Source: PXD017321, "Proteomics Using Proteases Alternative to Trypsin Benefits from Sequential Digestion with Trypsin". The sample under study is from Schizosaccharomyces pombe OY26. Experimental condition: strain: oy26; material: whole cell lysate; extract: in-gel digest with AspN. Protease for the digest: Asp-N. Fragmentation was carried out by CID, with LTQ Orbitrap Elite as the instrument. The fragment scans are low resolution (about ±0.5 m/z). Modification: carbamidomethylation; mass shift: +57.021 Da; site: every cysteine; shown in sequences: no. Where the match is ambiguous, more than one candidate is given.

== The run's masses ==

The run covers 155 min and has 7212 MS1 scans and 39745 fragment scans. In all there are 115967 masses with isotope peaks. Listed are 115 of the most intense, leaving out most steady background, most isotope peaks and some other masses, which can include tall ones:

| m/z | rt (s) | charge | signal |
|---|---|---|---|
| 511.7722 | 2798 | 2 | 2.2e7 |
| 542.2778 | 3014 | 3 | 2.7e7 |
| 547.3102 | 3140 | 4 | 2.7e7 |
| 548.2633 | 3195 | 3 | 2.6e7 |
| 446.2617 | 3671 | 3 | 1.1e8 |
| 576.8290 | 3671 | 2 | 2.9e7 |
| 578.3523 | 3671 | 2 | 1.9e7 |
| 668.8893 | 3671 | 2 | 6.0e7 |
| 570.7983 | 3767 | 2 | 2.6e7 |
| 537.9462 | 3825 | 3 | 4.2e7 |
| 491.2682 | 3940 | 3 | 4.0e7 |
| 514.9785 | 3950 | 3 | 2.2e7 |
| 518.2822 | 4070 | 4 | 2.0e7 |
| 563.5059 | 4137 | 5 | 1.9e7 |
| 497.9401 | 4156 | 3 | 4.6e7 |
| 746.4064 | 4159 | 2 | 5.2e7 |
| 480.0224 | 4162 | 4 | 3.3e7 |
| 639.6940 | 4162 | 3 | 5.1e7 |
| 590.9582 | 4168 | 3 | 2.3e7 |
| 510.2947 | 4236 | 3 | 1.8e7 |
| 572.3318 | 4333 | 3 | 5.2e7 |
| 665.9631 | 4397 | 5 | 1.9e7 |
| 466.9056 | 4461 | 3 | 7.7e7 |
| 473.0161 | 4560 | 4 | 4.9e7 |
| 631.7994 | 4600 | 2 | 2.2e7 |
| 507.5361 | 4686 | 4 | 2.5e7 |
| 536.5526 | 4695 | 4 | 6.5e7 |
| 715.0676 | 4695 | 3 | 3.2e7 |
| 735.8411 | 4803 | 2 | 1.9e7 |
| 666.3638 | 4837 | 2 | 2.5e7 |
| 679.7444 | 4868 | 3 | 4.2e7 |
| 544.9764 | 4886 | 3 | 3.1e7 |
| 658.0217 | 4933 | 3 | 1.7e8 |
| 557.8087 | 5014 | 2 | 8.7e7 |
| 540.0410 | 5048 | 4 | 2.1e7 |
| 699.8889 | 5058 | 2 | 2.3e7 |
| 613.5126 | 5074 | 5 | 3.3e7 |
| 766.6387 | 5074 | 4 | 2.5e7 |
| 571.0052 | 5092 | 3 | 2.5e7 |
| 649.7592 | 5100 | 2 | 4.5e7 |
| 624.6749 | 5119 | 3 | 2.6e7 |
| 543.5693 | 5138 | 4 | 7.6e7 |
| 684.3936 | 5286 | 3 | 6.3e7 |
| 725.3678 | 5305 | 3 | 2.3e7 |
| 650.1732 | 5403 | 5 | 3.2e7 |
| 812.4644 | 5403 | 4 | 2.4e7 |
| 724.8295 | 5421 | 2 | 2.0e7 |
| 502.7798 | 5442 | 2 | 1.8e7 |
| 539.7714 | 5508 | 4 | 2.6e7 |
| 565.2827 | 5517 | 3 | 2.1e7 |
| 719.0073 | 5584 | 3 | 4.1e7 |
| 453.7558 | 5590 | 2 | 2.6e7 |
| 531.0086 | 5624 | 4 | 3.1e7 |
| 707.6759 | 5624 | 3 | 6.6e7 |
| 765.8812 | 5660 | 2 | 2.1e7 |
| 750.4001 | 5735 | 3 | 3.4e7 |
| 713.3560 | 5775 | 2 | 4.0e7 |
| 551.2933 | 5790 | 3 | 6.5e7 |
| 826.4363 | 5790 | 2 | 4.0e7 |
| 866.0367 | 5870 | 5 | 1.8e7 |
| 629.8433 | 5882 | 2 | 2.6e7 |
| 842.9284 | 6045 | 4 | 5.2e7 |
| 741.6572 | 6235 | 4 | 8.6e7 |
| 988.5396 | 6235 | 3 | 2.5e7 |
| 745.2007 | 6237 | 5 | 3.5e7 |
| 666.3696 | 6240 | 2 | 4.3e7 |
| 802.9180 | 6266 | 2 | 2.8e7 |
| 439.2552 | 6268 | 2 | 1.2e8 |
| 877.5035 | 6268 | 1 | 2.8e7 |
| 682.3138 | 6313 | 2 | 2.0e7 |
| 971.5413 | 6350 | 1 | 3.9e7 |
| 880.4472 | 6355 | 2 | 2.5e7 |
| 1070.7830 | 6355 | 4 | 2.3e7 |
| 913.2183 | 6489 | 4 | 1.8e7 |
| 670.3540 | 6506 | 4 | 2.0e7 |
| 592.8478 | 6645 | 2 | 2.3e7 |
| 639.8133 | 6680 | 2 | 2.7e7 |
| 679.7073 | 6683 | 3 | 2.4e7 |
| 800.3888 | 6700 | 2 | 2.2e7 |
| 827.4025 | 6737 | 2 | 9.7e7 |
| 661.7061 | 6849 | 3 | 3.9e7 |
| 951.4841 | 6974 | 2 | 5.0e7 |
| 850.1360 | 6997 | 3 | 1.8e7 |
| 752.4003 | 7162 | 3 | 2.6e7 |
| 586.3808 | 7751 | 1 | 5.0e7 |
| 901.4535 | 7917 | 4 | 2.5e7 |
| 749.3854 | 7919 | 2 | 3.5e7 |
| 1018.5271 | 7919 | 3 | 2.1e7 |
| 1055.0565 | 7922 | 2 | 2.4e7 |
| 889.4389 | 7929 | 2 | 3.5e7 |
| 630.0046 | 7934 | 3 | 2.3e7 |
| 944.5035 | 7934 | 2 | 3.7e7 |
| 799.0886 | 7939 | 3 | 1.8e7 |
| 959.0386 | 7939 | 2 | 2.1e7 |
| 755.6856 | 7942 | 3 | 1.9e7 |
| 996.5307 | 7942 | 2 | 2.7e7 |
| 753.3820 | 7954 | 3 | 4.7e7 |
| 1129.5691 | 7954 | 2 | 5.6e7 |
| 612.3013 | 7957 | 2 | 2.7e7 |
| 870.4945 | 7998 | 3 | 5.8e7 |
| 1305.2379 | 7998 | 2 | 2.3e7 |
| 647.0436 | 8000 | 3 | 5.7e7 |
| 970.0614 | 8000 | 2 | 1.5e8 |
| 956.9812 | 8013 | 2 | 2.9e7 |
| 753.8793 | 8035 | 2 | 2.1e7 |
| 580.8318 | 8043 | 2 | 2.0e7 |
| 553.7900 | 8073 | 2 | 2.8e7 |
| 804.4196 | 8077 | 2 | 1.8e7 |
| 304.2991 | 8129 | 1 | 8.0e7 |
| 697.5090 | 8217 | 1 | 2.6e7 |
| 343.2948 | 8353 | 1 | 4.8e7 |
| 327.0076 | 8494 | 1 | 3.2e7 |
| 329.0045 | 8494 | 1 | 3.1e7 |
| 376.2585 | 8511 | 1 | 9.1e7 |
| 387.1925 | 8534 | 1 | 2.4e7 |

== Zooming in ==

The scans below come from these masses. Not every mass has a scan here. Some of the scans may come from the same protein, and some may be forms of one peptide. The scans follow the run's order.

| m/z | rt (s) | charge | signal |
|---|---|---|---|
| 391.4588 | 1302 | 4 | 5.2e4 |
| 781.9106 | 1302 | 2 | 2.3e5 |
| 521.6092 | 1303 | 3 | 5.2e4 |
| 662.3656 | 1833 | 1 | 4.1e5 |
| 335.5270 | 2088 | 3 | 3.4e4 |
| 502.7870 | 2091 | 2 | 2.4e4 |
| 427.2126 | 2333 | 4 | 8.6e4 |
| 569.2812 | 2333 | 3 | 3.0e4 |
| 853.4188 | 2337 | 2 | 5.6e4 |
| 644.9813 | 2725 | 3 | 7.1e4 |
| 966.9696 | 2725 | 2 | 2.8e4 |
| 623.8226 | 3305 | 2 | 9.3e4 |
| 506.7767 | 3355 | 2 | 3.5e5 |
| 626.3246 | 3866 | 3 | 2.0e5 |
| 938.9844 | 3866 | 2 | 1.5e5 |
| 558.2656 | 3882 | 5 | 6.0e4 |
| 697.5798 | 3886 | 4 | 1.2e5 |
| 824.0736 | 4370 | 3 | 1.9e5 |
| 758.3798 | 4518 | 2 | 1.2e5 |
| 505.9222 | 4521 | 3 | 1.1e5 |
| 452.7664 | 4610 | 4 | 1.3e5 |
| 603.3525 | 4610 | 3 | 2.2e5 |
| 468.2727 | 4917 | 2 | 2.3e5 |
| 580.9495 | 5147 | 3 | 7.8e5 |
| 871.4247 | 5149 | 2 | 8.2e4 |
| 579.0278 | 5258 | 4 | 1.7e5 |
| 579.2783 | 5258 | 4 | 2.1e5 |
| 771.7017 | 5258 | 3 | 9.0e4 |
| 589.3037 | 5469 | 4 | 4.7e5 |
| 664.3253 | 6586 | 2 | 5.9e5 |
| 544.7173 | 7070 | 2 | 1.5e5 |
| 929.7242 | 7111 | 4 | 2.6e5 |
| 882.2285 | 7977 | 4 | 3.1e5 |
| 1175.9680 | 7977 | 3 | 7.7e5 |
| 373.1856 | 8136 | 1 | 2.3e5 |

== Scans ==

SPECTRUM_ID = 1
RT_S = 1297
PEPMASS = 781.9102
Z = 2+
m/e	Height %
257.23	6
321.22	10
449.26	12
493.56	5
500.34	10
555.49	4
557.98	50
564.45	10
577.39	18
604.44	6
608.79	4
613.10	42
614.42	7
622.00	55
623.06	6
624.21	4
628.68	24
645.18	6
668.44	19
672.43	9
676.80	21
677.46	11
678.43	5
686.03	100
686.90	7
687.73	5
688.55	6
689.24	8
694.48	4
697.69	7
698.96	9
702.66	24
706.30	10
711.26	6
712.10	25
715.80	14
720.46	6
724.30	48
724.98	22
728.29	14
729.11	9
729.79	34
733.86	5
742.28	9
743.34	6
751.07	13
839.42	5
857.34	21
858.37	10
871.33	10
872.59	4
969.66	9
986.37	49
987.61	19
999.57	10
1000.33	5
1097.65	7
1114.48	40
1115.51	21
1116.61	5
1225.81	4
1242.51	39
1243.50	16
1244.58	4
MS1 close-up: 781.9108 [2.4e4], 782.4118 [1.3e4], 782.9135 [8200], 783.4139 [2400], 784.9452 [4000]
Ion assignments: y3 321.22, y4 449.26, y5 577.39, y6 706.30, y12²⁺ 724.30, b6 728.29, b7 857.34, b8 986.37, b9 1114.48, b9²⁺ 557.98, b10 1242.51, b10²⁺ 622.00, b11²⁺ 686.03, b12²⁺ 729.79, b6-NH3 711.26, b7-H2O 839.42, b7 isotope 858.37, b9 isotope 1115.51, b10 isotope 1243.50
Suggested sequence: DAKRQEEEKKKSS
ID confidence: 0.99
Source protein: Uncharacterized oxidoreductase C215.11c (SPBC215.11c, O94315)

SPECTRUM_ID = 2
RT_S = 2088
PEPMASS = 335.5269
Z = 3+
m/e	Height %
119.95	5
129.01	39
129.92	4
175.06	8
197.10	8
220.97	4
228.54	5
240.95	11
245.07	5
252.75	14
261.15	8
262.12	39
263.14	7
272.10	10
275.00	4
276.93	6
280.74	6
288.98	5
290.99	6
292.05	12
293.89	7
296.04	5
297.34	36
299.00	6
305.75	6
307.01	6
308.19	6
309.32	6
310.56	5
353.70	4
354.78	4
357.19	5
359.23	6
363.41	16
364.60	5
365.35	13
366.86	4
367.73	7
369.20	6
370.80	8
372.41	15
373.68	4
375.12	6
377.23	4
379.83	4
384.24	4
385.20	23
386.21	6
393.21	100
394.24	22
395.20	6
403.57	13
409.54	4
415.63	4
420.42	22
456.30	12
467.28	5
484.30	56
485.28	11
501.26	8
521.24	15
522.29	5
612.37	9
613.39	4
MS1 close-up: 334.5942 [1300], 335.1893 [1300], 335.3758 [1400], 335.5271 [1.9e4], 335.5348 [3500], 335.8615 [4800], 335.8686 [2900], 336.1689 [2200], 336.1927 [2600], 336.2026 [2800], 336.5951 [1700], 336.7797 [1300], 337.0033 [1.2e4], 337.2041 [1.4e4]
Ion assignments: y1 175.06, y2 262.12, y3 393.21, y4 521.24, y4²⁺ 261.15, y7³⁺ 297.34, b2 272.10, b3 385.20, b4 484.30, b5 612.37, b6²⁺ 372.41, y3-H2O 375.12, b6-H2O²⁺ 363.41, a3 357.19, b3 isotope 386.21, y3 isotope 394.24, b4 isotope 485.28, y4 isotope 522.29, b5 isotope 613.39
Suggested sequence: DRLVKMSR
ID confidence: 0.99
Source protein: Glutathione-independent glyoxalase DJ-1 (hsp3106, Q10356)

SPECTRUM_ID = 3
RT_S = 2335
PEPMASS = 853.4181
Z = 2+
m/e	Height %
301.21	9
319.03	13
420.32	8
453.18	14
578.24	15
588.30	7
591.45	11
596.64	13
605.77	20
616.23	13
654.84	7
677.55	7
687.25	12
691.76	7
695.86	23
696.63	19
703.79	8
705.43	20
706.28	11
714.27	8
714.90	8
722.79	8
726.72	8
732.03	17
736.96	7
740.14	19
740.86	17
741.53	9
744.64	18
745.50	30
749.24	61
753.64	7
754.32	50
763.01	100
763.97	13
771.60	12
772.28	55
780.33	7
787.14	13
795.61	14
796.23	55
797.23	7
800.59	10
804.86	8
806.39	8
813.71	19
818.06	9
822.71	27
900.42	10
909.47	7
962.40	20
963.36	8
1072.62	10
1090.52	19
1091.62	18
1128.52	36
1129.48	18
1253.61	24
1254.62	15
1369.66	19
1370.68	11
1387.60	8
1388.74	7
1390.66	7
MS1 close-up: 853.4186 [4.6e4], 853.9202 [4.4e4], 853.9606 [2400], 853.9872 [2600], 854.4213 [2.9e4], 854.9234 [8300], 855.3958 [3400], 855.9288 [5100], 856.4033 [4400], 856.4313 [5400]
Ion assignments: y2 319.03, y5 578.24, y7 806.39, y8 962.40, y9 1090.52, y10 1253.61, y11 1390.66, y11²⁺ 695.86, y12²⁺ 745.50, y13²⁺ 796.23, b4 453.18, b5 616.23, b7 900.42, b9 1128.52, b12 1387.60, b13²⁺ 763.01, b12-H2O 1369.66, a5 588.30, y8 isotope 963.36, b9 isotope 1129.48, y10 isotope 1254.62, b12 isotope 1388.74
Suggested sequence: DTVHYKRVEGTTHY
ID confidence: 0.99
Source protein: Brefeldin A resistance protein (bfr1, P41820)

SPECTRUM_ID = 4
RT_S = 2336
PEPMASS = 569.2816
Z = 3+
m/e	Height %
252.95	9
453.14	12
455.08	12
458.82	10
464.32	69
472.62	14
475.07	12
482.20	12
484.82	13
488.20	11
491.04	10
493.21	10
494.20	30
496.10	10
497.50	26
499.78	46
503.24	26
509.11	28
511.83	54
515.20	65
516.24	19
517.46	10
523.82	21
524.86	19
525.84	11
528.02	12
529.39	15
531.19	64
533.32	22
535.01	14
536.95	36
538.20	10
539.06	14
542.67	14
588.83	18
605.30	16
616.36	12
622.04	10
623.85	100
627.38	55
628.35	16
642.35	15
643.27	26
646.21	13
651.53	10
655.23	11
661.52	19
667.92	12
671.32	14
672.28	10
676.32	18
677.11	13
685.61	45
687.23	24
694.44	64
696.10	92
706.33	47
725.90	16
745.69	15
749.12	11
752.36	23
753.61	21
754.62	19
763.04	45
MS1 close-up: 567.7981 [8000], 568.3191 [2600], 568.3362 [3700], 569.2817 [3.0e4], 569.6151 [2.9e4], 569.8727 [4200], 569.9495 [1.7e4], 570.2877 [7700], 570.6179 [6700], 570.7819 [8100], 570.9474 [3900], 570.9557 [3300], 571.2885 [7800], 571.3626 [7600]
Same neutral mass as scan 3, in a different charge state and at about the same time. Recurring here: that scan's b4, b5, b13²⁺, y11²⁺ and y12²⁺.
Ion assignments: y10²⁺ 627.38, y11²⁺ 696.10, y11³⁺ 464.32, y12²⁺ 745.69, y13³⁺ 531.19, b4 453.14, b5 616.36, b12²⁺ 694.44, b13²⁺ 763.04
Suggested sequence: DTVHYKRVEGTTHY
ID confidence: 0.99
Source protein: Brefeldin A resistance protein (bfr1, P41820)

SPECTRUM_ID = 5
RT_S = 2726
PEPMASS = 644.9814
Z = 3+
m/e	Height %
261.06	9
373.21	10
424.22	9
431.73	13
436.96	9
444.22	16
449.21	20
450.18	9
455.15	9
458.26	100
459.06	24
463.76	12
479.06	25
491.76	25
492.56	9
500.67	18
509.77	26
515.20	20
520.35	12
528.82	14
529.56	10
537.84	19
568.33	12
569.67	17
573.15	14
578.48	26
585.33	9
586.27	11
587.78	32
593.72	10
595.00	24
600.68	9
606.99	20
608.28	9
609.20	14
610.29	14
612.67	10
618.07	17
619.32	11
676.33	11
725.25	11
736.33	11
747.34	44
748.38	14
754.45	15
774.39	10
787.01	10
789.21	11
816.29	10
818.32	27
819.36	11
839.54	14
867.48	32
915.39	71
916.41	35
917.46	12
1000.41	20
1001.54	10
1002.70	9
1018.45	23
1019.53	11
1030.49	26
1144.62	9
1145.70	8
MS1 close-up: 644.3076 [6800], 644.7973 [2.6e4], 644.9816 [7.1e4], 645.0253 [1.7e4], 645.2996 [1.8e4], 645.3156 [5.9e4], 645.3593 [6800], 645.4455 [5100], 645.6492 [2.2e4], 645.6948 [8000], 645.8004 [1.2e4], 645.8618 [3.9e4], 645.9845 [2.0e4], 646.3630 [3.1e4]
Ion assignments: y3 373.21, y4 444.22, y5 573.15, y7 747.34, y8 818.32, y9 915.39, y9²⁺ 458.26, b4 586.27, b6 816.29, b8 1018.45, b8²⁺ 509.77, b10²⁺ 593.72, b8-H2O 1000.41, b13-H2O²⁺ 736.33, y7 isotope 748.38, y8 isotope 819.36, y9 isotope 916.41, b8-H2O isotope 1001.54, b8 isotope 1019.53
Suggested sequence: DKRWTETTPASSEAPEK
ID confidence: 0.99
Source protein: Brefeldin A resistance protein (bfr1, P41820)

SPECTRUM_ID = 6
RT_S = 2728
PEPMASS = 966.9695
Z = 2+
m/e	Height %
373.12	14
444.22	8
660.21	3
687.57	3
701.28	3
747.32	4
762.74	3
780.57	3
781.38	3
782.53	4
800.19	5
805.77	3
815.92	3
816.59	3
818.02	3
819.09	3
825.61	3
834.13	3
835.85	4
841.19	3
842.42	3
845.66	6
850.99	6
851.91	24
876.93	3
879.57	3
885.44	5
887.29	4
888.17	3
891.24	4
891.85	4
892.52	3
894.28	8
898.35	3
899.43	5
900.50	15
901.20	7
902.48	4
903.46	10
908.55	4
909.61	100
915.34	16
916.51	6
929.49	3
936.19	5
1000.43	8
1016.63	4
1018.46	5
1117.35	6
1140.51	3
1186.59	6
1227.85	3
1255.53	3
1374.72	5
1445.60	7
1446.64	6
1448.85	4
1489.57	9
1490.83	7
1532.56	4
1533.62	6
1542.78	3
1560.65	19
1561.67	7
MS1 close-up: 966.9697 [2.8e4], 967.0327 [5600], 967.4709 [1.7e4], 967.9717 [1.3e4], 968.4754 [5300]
The same neutral mass as scan 5, at another charge and at about the same time. Recurring here: scan 5's b8, y3, y4, y7 and y9.
Ion assignments: y3 373.12, y4 444.22, y6 660.21, y7 747.32, y9 915.34, y14 1533.62, y16²⁺ 909.61, b8 1018.46, b10 1186.59, b13 1489.57, b14 1560.65, y9-NH3 898.35, b7-H2O 899.43, b8-H2O 1000.43, b11-H2O 1255.53, y16-H2O²⁺ or b7-NH3 900.50, y9 isotope 916.51, b14 isotope 1561.67
Suggested sequence: DKRWTETTPASSEAPEK
ID confidence: 0.99
Source protein: Brefeldin A resistance protein (bfr1, P41820)

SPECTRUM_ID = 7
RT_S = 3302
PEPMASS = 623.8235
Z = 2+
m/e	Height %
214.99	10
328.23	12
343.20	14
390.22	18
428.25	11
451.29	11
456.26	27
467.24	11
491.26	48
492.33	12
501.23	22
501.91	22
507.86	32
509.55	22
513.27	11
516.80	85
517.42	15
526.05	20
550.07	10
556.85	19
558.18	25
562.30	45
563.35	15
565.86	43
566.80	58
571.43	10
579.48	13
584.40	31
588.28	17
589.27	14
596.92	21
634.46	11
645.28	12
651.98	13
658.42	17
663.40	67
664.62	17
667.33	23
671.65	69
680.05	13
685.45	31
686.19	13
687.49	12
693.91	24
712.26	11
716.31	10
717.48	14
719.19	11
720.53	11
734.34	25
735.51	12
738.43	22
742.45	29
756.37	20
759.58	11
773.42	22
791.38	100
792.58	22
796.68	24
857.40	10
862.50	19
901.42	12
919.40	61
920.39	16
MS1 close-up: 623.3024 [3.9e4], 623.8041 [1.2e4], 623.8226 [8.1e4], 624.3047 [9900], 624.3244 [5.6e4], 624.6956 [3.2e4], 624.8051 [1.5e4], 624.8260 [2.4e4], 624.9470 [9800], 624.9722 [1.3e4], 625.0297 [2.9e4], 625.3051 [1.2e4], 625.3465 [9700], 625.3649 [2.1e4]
Ion assignments: y3 390.22, y4 491.26, y5 562.30, y6 663.40, y7 734.34, y8 791.38, y9 862.50, y10 919.40, y11²⁺ 516.80, y12²⁺ 566.80, b2 214.99, b3 328.23, b5 456.26, b6 513.27, b7 584.40, b8 685.45, b9 756.37, b10 857.40, y8-H2O 773.42, y10-H2O 901.42, b8-H2O 667.33, b9-H2O 738.43, a5 428.25, y4 isotope 492.33, y5 isotope 563.35, y7 isotope 735.51, y10 isotope 920.39
Suggested sequence: DVIGAGATATTNR
ID confidence: 0.99
Source protein: Brefeldin A resistance protein (bfr1, P41820)

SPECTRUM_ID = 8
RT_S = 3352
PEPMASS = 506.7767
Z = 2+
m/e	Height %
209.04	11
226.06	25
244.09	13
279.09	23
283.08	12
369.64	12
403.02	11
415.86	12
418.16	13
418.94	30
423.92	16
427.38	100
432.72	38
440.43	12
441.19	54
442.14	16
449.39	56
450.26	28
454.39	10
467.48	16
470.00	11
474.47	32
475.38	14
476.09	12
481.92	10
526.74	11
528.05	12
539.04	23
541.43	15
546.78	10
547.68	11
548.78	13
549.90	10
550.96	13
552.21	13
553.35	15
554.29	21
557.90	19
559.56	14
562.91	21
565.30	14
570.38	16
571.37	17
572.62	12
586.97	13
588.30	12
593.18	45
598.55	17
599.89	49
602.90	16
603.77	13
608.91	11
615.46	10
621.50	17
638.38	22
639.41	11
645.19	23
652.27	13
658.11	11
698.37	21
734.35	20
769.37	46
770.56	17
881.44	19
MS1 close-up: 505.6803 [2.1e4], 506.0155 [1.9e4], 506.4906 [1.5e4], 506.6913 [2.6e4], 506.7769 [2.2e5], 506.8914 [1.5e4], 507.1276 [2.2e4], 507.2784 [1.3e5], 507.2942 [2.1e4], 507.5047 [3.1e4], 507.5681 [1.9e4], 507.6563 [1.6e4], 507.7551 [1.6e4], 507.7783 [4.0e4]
Ion assignments: y2 279.09, y4 570.38, y5 698.37, y6 769.37, y7²⁺ 449.39, b2 244.09, b5 571.37, b6 734.35, b7 881.44, b7²⁺ 441.19, b2-H2O 226.06, b5-NH3 554.29, y6 isotope 770.56
Suggested sequence: DKAKQYFL
ID confidence: 0.99
Source protein: Brefeldin A resistance protein (bfr1, P41820)

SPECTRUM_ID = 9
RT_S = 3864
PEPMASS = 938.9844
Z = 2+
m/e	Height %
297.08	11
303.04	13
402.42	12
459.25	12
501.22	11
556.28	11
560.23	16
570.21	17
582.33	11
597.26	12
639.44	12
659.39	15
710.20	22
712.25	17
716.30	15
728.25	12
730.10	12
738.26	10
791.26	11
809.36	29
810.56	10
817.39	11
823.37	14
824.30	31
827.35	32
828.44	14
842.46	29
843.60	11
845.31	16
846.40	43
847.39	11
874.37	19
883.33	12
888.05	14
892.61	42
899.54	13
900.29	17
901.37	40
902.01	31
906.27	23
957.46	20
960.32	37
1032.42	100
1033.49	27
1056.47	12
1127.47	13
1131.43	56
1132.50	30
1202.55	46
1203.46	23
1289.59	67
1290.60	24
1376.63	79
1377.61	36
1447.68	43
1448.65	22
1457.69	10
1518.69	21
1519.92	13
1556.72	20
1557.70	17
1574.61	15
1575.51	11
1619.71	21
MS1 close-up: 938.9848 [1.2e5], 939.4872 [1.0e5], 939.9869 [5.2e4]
Ion assignments: y3 303.04, y6 560.23, y9 846.40, y10²⁺ 459.25, y11 1032.42, y12 1131.43, y13 1202.55, y14 1289.59, y15 1376.63, y16 1447.68, y17 1518.69, y18 1619.71, y19²⁺ 874.37, b5 501.22, b9 845.31, b10 960.32, b14²⁺ 659.39, b16²⁺ 738.26, b17 1574.61, b19²⁺ 901.37, b6-H2O 570.21, b8-H2O 728.25, b9-H2O 827.35, b16-H2O 1457.69, b17-H2O 1556.72, a9 817.39, b9-H2O isotope 828.44, y9 isotope 847.39, y11 isotope 1033.49, y12 isotope 1132.50, y13 isotope 1203.46, y14 isotope 1290.60, y15 isotope 1377.61, y16 isotope 1448.65, b17 isotope 1575.51
Suggested sequence: [Acetyl]-SKTAASSAVDASQAGTVKVG
ID confidence: 0.98
Source protein: Uncharacterized oxidoreductase C215.11c (SPBC215.11c, O94315)

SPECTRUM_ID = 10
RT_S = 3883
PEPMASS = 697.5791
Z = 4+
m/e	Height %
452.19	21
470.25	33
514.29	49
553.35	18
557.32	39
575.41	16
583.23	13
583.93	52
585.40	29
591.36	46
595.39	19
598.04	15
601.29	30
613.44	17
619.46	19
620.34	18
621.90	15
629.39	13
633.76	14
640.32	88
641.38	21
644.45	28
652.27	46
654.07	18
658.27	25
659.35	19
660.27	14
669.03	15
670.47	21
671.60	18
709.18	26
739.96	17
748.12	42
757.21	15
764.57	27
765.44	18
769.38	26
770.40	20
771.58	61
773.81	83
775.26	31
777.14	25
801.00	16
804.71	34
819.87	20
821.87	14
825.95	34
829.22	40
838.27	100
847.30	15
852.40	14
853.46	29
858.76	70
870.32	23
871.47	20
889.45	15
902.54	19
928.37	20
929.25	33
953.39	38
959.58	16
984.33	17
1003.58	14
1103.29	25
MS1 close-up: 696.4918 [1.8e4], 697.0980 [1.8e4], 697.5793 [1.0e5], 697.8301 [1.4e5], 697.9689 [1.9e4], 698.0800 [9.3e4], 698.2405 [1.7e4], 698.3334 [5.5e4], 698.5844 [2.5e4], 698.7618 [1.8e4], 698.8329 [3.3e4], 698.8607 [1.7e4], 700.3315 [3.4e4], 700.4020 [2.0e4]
Ion assignments: y4 470.25, y5 583.23, y6 640.32, y7 769.38, y11²⁺ 652.27, y12²⁺ 709.18, y14²⁺ 838.27, y15²⁺ 902.54, y16²⁺ 959.58, y22³⁺ 858.76, b6 658.27, b8 870.32, b9 984.33, b10²⁺ 557.32, b11²⁺ 621.90, b16²⁺ 928.37, b19²⁺ 1103.29, y4-H2O 452.19, y6 isotope 641.38
Suggested sequence: DVVKESPDNEEELNKEYEGIEKGH
ID confidence: 0.99
Source protein: Brefeldin A resistance protein (bfr1, P41820)

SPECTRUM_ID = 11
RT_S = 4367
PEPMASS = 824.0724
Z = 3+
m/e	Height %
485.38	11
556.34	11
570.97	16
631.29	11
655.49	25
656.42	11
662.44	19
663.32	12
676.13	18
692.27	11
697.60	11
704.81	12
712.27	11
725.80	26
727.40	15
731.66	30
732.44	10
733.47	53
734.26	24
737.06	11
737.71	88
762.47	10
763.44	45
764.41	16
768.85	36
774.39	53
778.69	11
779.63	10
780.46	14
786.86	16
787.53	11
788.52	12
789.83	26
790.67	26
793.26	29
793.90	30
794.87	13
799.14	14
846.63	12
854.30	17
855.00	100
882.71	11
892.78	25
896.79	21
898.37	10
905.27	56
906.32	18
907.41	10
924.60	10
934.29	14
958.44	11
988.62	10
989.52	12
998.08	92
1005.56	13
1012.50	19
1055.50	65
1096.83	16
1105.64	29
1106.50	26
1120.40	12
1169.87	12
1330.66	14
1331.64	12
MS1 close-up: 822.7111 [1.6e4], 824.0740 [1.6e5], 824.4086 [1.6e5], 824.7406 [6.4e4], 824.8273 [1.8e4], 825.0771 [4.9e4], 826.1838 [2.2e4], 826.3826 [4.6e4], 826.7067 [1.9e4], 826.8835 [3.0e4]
Ion assignments: y7 662.44, y8 763.44, y10 1005.56, y11 1120.40, y13 1330.66, y16²⁺ 786.86, y19²⁺ 958.44, b5 485.38, b6 556.34, b7 655.49, b9 898.37, b11 1012.50, b12²⁺ 570.97, b14²⁺ 676.13, b15²⁺ 733.47, b18²⁺ 905.27, b21²⁺ 1055.50, b22²⁺ 1105.64, b22³⁺ 737.71, b22-H2O²⁺ 1096.83, b20-H2O²⁺ or y10-NH3 988.62, b7 isotope 656.42, y8 isotope 764.41, y13 isotope 1331.64
Suggested sequence: DAVKAAVNEGGKPLDLETGQDTQGG
ID confidence: 0.99
Source protein: Brefeldin A resistance protein (bfr1, P41820)

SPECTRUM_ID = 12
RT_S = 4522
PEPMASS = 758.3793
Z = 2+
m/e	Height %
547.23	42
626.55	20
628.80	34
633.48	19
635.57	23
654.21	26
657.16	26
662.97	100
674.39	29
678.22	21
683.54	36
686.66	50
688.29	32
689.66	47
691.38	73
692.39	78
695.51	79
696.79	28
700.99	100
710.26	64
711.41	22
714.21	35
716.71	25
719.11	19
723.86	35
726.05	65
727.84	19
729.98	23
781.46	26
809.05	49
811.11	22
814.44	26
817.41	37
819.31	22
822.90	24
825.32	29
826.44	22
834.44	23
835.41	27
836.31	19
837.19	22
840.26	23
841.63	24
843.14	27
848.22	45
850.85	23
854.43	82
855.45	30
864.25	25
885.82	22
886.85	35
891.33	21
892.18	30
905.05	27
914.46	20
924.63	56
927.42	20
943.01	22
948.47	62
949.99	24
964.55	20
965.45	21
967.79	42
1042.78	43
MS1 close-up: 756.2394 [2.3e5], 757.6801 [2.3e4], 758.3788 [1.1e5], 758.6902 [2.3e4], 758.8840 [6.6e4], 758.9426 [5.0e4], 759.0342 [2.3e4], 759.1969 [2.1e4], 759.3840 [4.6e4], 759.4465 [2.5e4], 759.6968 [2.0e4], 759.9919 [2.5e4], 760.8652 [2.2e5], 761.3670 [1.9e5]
Ion assignments: y7 825.32, y8 924.63, b6 691.38, b7 854.43, b6-NH3 674.39, b8-H2O 964.55, b8-NH3 965.45, y12²⁺ or b12²⁺ 700.99, b7 isotope 855.45
Suggested sequence: DKYNAVYKSLSMP
ID confidence: 0.90
Source protein: Glutathione-independent glyoxalase DJ-1 (hsp3106, Q10356)

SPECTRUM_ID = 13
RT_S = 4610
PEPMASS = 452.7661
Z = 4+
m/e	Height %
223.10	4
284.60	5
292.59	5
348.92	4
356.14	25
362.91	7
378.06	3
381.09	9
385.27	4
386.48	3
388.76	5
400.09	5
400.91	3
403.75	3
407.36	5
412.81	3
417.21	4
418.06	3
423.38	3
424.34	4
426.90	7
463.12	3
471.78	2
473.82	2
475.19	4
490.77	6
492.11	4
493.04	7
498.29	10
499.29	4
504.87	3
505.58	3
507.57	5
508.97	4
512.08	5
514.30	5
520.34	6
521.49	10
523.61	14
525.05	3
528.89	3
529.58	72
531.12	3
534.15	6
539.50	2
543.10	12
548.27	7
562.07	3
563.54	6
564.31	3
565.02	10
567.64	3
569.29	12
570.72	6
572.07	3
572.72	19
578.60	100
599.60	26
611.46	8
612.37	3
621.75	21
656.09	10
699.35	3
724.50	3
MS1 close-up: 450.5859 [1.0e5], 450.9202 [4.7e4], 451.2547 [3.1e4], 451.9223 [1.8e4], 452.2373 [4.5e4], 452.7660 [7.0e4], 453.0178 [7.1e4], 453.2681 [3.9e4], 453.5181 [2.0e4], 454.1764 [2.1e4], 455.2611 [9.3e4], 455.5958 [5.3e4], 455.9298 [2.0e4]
Ion assignments: y2 223.10, y10²⁺ 543.10, y11²⁺ 599.60, y12²⁺ 656.09, y15³⁺ 565.02, b3 385.27, b4 498.29, b5 611.46, b6 724.50, b14³⁺ 529.58, b15³⁺ 578.60, b4 isotope 499.29, b5 isotope 612.37
Suggested sequence: DRLLLLQKGGKTVYFG
ID confidence: 0.99
Source protein: Brefeldin A resistance protein (bfr1, P41820)

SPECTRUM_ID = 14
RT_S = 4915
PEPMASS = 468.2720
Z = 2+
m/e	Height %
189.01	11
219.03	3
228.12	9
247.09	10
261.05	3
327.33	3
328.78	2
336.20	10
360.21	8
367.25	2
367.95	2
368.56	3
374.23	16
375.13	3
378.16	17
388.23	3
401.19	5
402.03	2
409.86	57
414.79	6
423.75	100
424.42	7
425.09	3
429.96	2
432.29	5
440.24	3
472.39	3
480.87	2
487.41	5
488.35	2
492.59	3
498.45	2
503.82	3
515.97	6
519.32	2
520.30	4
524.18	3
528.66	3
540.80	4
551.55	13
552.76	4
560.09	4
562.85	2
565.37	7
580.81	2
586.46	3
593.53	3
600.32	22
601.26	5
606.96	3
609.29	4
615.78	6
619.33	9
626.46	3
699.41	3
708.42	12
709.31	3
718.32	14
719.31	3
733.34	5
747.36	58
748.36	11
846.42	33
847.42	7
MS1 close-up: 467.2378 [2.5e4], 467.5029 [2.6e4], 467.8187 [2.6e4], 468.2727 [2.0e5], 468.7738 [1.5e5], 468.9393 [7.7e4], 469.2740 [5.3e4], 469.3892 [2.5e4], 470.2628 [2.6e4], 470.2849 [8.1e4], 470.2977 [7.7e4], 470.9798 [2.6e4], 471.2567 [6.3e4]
Ion assignments: y2 189.01, y3 336.20, y5 609.29, y6 708.42, b2 228.12, b3 327.33, b5 600.32, b6 747.36, b6²⁺ 374.23, b7 846.42, b7²⁺ 423.75, b5 isotope 601.26, y6 isotope 709.31, b6 isotope 748.36, b7 isotope 847.42
Suggested sequence: VKVCLFVA
ID confidence: 0.99
Source protein: Glutathione-independent glyoxalase DJ-1 (hsp3106, Q10356)

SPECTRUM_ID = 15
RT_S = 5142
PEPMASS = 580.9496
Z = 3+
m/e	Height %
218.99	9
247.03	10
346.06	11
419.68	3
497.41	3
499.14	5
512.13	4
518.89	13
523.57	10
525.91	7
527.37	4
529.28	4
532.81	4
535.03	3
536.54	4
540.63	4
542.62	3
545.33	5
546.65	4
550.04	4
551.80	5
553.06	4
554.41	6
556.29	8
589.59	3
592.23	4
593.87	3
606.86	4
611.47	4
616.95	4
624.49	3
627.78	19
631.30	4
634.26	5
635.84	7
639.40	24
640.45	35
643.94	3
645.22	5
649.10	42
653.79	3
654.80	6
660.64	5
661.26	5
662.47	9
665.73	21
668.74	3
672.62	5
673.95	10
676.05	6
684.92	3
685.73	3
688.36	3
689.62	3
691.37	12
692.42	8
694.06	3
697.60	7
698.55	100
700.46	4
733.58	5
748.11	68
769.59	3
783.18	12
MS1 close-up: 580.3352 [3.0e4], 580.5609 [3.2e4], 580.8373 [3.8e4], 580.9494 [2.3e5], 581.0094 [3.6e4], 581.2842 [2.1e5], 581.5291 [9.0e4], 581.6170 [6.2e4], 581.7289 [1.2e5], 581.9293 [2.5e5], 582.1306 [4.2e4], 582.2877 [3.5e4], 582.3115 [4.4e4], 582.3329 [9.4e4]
Ion assignments: y6 634.26, y7 691.37, y12²⁺ 649.10, y13²⁺ 698.55, y14²⁺ 748.11, b2 247.03, b3 346.06, b14²⁺ 783.18, a2 218.99
Suggested sequence: DMVVNRMGFGAMRVTG
ID confidence: 0.99
Source protein: Uncharacterized oxidoreductase C215.11c (SPBC215.11c, O94315)

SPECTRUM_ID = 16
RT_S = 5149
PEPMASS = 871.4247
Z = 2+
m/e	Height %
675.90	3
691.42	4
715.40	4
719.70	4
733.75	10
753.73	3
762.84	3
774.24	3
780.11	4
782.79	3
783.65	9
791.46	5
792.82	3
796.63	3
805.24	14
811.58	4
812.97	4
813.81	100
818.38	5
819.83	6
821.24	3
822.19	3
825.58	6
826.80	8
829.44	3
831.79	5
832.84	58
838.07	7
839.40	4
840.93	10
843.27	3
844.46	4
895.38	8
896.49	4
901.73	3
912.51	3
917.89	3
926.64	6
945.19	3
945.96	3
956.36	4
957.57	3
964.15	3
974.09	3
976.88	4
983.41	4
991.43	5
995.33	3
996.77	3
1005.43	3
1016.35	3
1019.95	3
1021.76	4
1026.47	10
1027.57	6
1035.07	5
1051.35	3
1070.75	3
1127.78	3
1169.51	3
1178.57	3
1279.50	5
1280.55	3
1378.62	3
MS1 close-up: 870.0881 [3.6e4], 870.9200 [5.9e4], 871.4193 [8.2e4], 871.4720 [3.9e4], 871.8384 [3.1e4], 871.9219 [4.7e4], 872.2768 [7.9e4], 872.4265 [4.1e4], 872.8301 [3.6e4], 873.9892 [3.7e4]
Ion assignments: y7 691.42, y9 895.38, y10 1026.47, y15²⁺ 813.81, b6 715.40, b11 1178.57, b13²⁺ 733.75, y13-NH3 1378.62, b7-NH3 829.44, a7 818.38, y9 isotope 896.49, y10 isotope 1027.57
Suggested sequence: DMVVNRMGFGAMRVTG at M+1
ID confidence: 0.99
Source protein: Uncharacterized oxidoreductase C215.11c (SPBC215.11c, O94315)

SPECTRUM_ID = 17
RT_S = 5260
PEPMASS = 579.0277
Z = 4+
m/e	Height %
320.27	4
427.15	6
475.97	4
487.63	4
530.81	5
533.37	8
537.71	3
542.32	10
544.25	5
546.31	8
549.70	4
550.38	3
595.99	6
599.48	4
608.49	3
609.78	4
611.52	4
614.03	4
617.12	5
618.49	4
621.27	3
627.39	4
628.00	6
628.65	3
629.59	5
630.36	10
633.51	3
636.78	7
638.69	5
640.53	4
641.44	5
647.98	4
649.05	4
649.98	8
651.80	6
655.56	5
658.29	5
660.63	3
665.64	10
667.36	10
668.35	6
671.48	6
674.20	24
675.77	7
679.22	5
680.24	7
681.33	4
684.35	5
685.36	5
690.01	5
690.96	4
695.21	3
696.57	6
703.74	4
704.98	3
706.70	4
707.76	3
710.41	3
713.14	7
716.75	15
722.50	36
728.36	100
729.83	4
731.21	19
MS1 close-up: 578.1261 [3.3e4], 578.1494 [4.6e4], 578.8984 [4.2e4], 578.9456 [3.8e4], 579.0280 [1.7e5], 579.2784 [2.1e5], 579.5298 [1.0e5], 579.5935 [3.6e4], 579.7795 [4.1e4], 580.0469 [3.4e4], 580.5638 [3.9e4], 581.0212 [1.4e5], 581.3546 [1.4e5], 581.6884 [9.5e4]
Ion assignments: y12²⁺ 674.20, b5 667.36, b18³⁺ 728.36, y13²⁺ or y7 731.21
Suggested sequence: DWHEVWNNSEERKAISAEL
ID confidence: 0.99
Source protein: Brefeldin A resistance protein (bfr1, P41820)

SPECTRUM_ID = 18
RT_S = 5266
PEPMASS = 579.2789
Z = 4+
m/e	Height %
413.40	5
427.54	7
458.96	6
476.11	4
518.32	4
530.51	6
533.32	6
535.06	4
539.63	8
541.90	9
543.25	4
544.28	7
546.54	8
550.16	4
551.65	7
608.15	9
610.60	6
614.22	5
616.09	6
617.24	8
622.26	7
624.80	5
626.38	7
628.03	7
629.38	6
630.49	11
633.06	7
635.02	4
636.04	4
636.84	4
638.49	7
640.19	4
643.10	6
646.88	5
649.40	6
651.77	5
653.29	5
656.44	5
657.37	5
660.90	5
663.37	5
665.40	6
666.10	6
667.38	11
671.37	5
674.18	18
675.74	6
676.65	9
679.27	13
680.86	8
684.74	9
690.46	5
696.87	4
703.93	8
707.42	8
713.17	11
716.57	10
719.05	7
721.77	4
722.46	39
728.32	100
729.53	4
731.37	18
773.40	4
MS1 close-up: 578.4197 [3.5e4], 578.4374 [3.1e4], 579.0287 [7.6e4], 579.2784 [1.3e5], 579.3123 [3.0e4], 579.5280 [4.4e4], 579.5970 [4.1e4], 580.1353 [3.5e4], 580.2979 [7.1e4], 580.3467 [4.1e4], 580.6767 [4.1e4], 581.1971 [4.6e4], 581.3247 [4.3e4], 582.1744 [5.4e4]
Ion assignments: y7 731.37, y11²⁺ 617.24, y12²⁺ 674.18, b5 667.38, b18³⁺ 728.32
Suggested sequence: DWHEVWNNSEERKAISAEL at M+1
ID confidence: 0.90
Source protein: Brefeldin A resistance protein (bfr1, P41820)

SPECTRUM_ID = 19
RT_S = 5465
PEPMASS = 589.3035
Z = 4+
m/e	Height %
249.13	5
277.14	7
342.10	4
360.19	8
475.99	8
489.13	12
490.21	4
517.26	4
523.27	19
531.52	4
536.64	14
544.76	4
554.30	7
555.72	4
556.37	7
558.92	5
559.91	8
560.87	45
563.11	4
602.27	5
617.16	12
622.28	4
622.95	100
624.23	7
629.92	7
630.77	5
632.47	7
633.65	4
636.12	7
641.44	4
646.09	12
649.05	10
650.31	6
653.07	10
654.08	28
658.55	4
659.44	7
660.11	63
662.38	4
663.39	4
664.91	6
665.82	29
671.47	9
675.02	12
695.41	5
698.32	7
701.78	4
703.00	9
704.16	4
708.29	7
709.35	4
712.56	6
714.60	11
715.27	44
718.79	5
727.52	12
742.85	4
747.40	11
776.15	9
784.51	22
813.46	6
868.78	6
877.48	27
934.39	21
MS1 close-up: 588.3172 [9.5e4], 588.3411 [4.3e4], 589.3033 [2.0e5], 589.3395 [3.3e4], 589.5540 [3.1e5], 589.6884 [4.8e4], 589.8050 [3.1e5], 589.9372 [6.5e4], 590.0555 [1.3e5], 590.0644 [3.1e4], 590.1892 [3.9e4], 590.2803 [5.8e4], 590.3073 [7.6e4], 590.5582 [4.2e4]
Ion assignments: y5 650.31, y6 813.46, y7²⁺ 475.99, y12³⁺ 523.27, y15³⁺ 622.95, y16³⁺ 665.82, y18³⁺ 747.40, b3 360.19, b4 489.13, b5 602.27, b6 659.44, b12²⁺ 703.00, b3-H2O 342.10, b4 isotope 490.21
Suggested sequence: DPFELGENFNLKHYLRAYK
ID confidence: 0.99
Source protein: Brefeldin A resistance protein (bfr1, P41820)

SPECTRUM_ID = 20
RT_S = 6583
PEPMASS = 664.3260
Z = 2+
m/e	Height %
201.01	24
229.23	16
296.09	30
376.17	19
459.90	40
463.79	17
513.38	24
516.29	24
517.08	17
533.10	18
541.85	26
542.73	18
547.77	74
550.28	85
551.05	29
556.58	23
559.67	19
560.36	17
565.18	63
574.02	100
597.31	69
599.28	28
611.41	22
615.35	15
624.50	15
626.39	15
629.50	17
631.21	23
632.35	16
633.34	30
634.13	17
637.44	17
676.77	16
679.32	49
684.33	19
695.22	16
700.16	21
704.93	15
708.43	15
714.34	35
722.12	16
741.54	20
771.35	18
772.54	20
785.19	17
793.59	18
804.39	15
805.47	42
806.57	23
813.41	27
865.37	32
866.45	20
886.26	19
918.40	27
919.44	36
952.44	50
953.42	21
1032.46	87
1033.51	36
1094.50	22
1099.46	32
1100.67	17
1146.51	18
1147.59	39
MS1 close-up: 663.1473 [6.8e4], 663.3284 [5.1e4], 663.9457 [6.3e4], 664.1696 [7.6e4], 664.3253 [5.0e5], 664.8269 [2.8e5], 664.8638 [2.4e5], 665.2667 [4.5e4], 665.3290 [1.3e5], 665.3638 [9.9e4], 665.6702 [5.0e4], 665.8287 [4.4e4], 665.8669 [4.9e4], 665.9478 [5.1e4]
Ion assignments: y2 296.09, y5 679.32, y6 865.37, y7 952.44, y8 1099.46, y8²⁺ 550.28, b2 229.23, b3 376.17, b6 805.47, b7 919.44, b8 1032.46, b9 1146.51, b9²⁺ 574.02, b5-H2O 631.21, a2 201.01, b6 isotope 806.57, y6 isotope 866.45, y7 isotope 953.42, b8 isotope 1033.51
Suggested sequence: DIFSWRNLNY
ID confidence: 0.99
Source protein: Brefeldin A resistance protein (bfr1, P41820)

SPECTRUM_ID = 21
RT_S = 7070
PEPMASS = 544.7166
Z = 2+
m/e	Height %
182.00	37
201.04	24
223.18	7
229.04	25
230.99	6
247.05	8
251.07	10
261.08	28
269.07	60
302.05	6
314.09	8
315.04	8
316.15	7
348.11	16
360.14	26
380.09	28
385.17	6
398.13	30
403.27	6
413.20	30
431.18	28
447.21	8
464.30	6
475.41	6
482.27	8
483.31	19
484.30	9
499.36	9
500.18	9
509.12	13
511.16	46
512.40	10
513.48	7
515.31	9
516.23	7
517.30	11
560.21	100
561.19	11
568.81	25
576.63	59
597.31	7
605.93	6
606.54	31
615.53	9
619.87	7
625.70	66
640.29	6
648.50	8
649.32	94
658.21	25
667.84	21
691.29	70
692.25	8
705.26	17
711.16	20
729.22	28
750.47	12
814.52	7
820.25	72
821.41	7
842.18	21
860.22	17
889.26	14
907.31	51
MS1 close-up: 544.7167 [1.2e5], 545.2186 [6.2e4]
Ion assignments: y1 182.00, y2 269.07, y3 398.13, y5 658.21, y6 729.22, y7 860.22, b2 229.04, b3 360.14, b4 431.18, b5 560.21, b6 691.29, b7 820.25, b8 907.31, y2-H2O 251.07, y3-H2O 380.09, y5-H2O 640.29, b4-H2O 413.20, b8-H2O 889.26, a2 201.04, a4 403.27, b5 isotope 561.19, b6 isotope 692.25, b7 isotope 821.41
Suggested sequence: DLMAEMESY
ID confidence: 0.99
Source protein: Brefeldin A resistance protein (bfr1, P41820)

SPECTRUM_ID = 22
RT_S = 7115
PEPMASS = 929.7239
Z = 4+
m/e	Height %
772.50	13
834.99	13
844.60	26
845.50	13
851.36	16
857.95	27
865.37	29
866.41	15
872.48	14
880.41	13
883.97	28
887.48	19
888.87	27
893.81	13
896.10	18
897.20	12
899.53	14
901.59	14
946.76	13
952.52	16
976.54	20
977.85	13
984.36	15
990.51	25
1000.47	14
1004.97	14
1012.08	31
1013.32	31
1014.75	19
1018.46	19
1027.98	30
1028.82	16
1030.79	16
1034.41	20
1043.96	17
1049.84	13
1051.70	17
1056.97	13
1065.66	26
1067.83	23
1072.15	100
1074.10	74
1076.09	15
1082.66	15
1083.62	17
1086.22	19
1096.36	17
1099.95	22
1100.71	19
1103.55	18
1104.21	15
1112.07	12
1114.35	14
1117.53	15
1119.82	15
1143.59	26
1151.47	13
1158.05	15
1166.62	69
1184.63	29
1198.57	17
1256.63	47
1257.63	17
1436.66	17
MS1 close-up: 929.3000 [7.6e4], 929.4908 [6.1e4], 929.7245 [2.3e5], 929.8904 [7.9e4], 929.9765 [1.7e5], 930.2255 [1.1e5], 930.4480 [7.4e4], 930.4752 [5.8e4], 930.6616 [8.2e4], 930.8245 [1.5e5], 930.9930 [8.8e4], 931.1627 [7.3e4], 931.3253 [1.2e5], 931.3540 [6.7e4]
Ion assignments: no assignments
Suggested sequence: unidentified

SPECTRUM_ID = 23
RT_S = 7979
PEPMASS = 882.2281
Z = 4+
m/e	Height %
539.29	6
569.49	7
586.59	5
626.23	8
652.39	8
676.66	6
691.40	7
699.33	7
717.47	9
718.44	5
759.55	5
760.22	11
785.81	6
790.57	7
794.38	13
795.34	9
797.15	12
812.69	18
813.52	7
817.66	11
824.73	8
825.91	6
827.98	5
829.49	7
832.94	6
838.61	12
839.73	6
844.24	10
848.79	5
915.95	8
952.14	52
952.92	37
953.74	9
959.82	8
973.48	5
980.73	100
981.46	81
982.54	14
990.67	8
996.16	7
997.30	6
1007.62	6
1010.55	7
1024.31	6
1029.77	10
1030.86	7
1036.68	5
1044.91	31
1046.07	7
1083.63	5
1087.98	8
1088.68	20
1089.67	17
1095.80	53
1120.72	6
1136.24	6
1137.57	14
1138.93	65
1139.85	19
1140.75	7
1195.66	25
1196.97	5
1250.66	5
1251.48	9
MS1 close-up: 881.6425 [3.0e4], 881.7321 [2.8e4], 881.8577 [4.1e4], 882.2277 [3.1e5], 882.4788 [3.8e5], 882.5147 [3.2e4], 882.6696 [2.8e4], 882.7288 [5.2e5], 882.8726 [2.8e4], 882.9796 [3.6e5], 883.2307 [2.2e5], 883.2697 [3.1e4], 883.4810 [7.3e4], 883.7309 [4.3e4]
Ion assignments: y15²⁺ 824.73, y18²⁺ 952.14, y19²⁺ 980.73, y20²⁺ 1044.91, y22²⁺ 1138.93, y23²⁺ 1195.66, y23³⁺ 797.15, y26³⁺ 915.95, y29³⁺ 1029.77, b5 539.29, b6 652.39, b10 1137.57, b11 1250.66
Suggested sequence: DQPVVLEENLITSQGPGTAMLFGLKLLEQVASK
ID confidence: 0.90
Source protein: Glutathione-independent glyoxalase DJ-1 (hsp3106, Q10356)

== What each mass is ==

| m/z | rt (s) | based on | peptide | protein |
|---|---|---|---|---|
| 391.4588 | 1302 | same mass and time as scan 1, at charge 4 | DAKRQEEEKKKSS | SPBC215.11c |
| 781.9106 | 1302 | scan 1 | DAKRQEEEKKKSS | SPBC215.11c |
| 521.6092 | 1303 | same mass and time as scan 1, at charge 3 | DAKRQEEEKKKSS | SPBC215.11c |
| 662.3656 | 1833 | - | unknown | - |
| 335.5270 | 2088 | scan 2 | DRLVKMSR | hsp3106 |
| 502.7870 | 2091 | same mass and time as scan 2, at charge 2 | DRLVKMSR | hsp3106 |
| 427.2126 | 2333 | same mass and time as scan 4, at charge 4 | DTVHYKRVEGTTHY | bfr1 |
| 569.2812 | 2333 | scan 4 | DTVHYKRVEGTTHY | bfr1 |
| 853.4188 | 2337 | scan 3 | DTVHYKRVEGTTHY | bfr1 |
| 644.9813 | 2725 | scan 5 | DKRWTETTPASSEAPEK | bfr1 |
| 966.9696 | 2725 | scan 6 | DKRWTETTPASSEAPEK | bfr1 |
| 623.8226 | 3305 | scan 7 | DVIGAGATATTNR | bfr1 |
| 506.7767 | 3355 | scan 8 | DKAKQYFL | bfr1 |
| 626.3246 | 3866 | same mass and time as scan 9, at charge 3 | [Acetyl]-SKTAASSAVDASQAGTVKVG | SPBC215.11c |
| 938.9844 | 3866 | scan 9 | [Acetyl]-SKTAASSAVDASQAGTVKVG | SPBC215.11c |
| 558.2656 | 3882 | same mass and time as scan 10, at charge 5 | DVVKESPDNEEELNKEYEGIEKGH | bfr1 |
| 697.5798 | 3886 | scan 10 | DVVKESPDNEEELNKEYEGIEKGH | bfr1 |
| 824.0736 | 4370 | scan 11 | DAVKAAVNEGGKPLDLETGQDTQGG | bfr1 |
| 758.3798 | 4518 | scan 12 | DKYNAVYKSLSMP | hsp3106 |
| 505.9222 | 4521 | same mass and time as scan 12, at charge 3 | DKYNAVYKSLSMP | hsp3106 |
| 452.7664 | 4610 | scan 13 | DRLLLLQKGGKTVYFG | bfr1 |
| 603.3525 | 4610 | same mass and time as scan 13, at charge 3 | DRLLLLQKGGKTVYFG | bfr1 |
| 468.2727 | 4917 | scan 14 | VKVCLFVA | hsp3106 |
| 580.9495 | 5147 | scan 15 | DMVVNRMGFGAMRVTG | SPBC215.11c |
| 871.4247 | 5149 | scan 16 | DMVVNRMGFGAMRVTG at M+1 | SPBC215.11c |
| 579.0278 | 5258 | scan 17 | DWHEVWNNSEERKAISAEL | bfr1 |
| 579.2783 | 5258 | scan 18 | DWHEVWNNSEERKAISAEL at M+1 | bfr1 |
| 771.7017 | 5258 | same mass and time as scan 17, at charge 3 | DWHEVWNNSEERKAISAEL | bfr1 |
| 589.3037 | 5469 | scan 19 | DPFELGENFNLKHYLRAYK | bfr1 |
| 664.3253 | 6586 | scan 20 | DIFSWRNLNY | bfr1 |
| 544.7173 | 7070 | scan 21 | DLMAEMESY | bfr1 |
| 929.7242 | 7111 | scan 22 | unknown | - |
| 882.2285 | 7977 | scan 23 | DQPVVLEENLITSQGPGTAMLFGLKLLEQVASK | hsp3106 |
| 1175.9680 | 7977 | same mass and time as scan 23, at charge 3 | DQPVVLEENLITSQGPGTAMLFGLKLLEQVASK | hsp3106 |
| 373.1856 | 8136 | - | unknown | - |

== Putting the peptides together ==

- Scans 1, 9, 15 and 16: 3 peptides of Uncharacterized oxidoreductase C215.11c (SPBC215.11c, O94315). These scans cover residues 2-37 and 294-306 of its 306 residues.
- Scans 2, 12, 14 and 23: 4 peptides of Glutathione-independent glyoxalase DJ-1 (hsp3106, Q10356). These scans cover residues 2-9, 41-48 and 146-191 of its 191 residues.
- Scans 3, 4, 5, 6, 7, 8, 10, 11, 13, 17, 18, 19, 20 and 21: 11 peptides of Brefeldin A resistance protein (bfr1, P41820). These scans cover residues 102-120, 210-223, 395-402, 456-481, 831-889, 1092-1107 and 1140-1171 of its 1530 residues.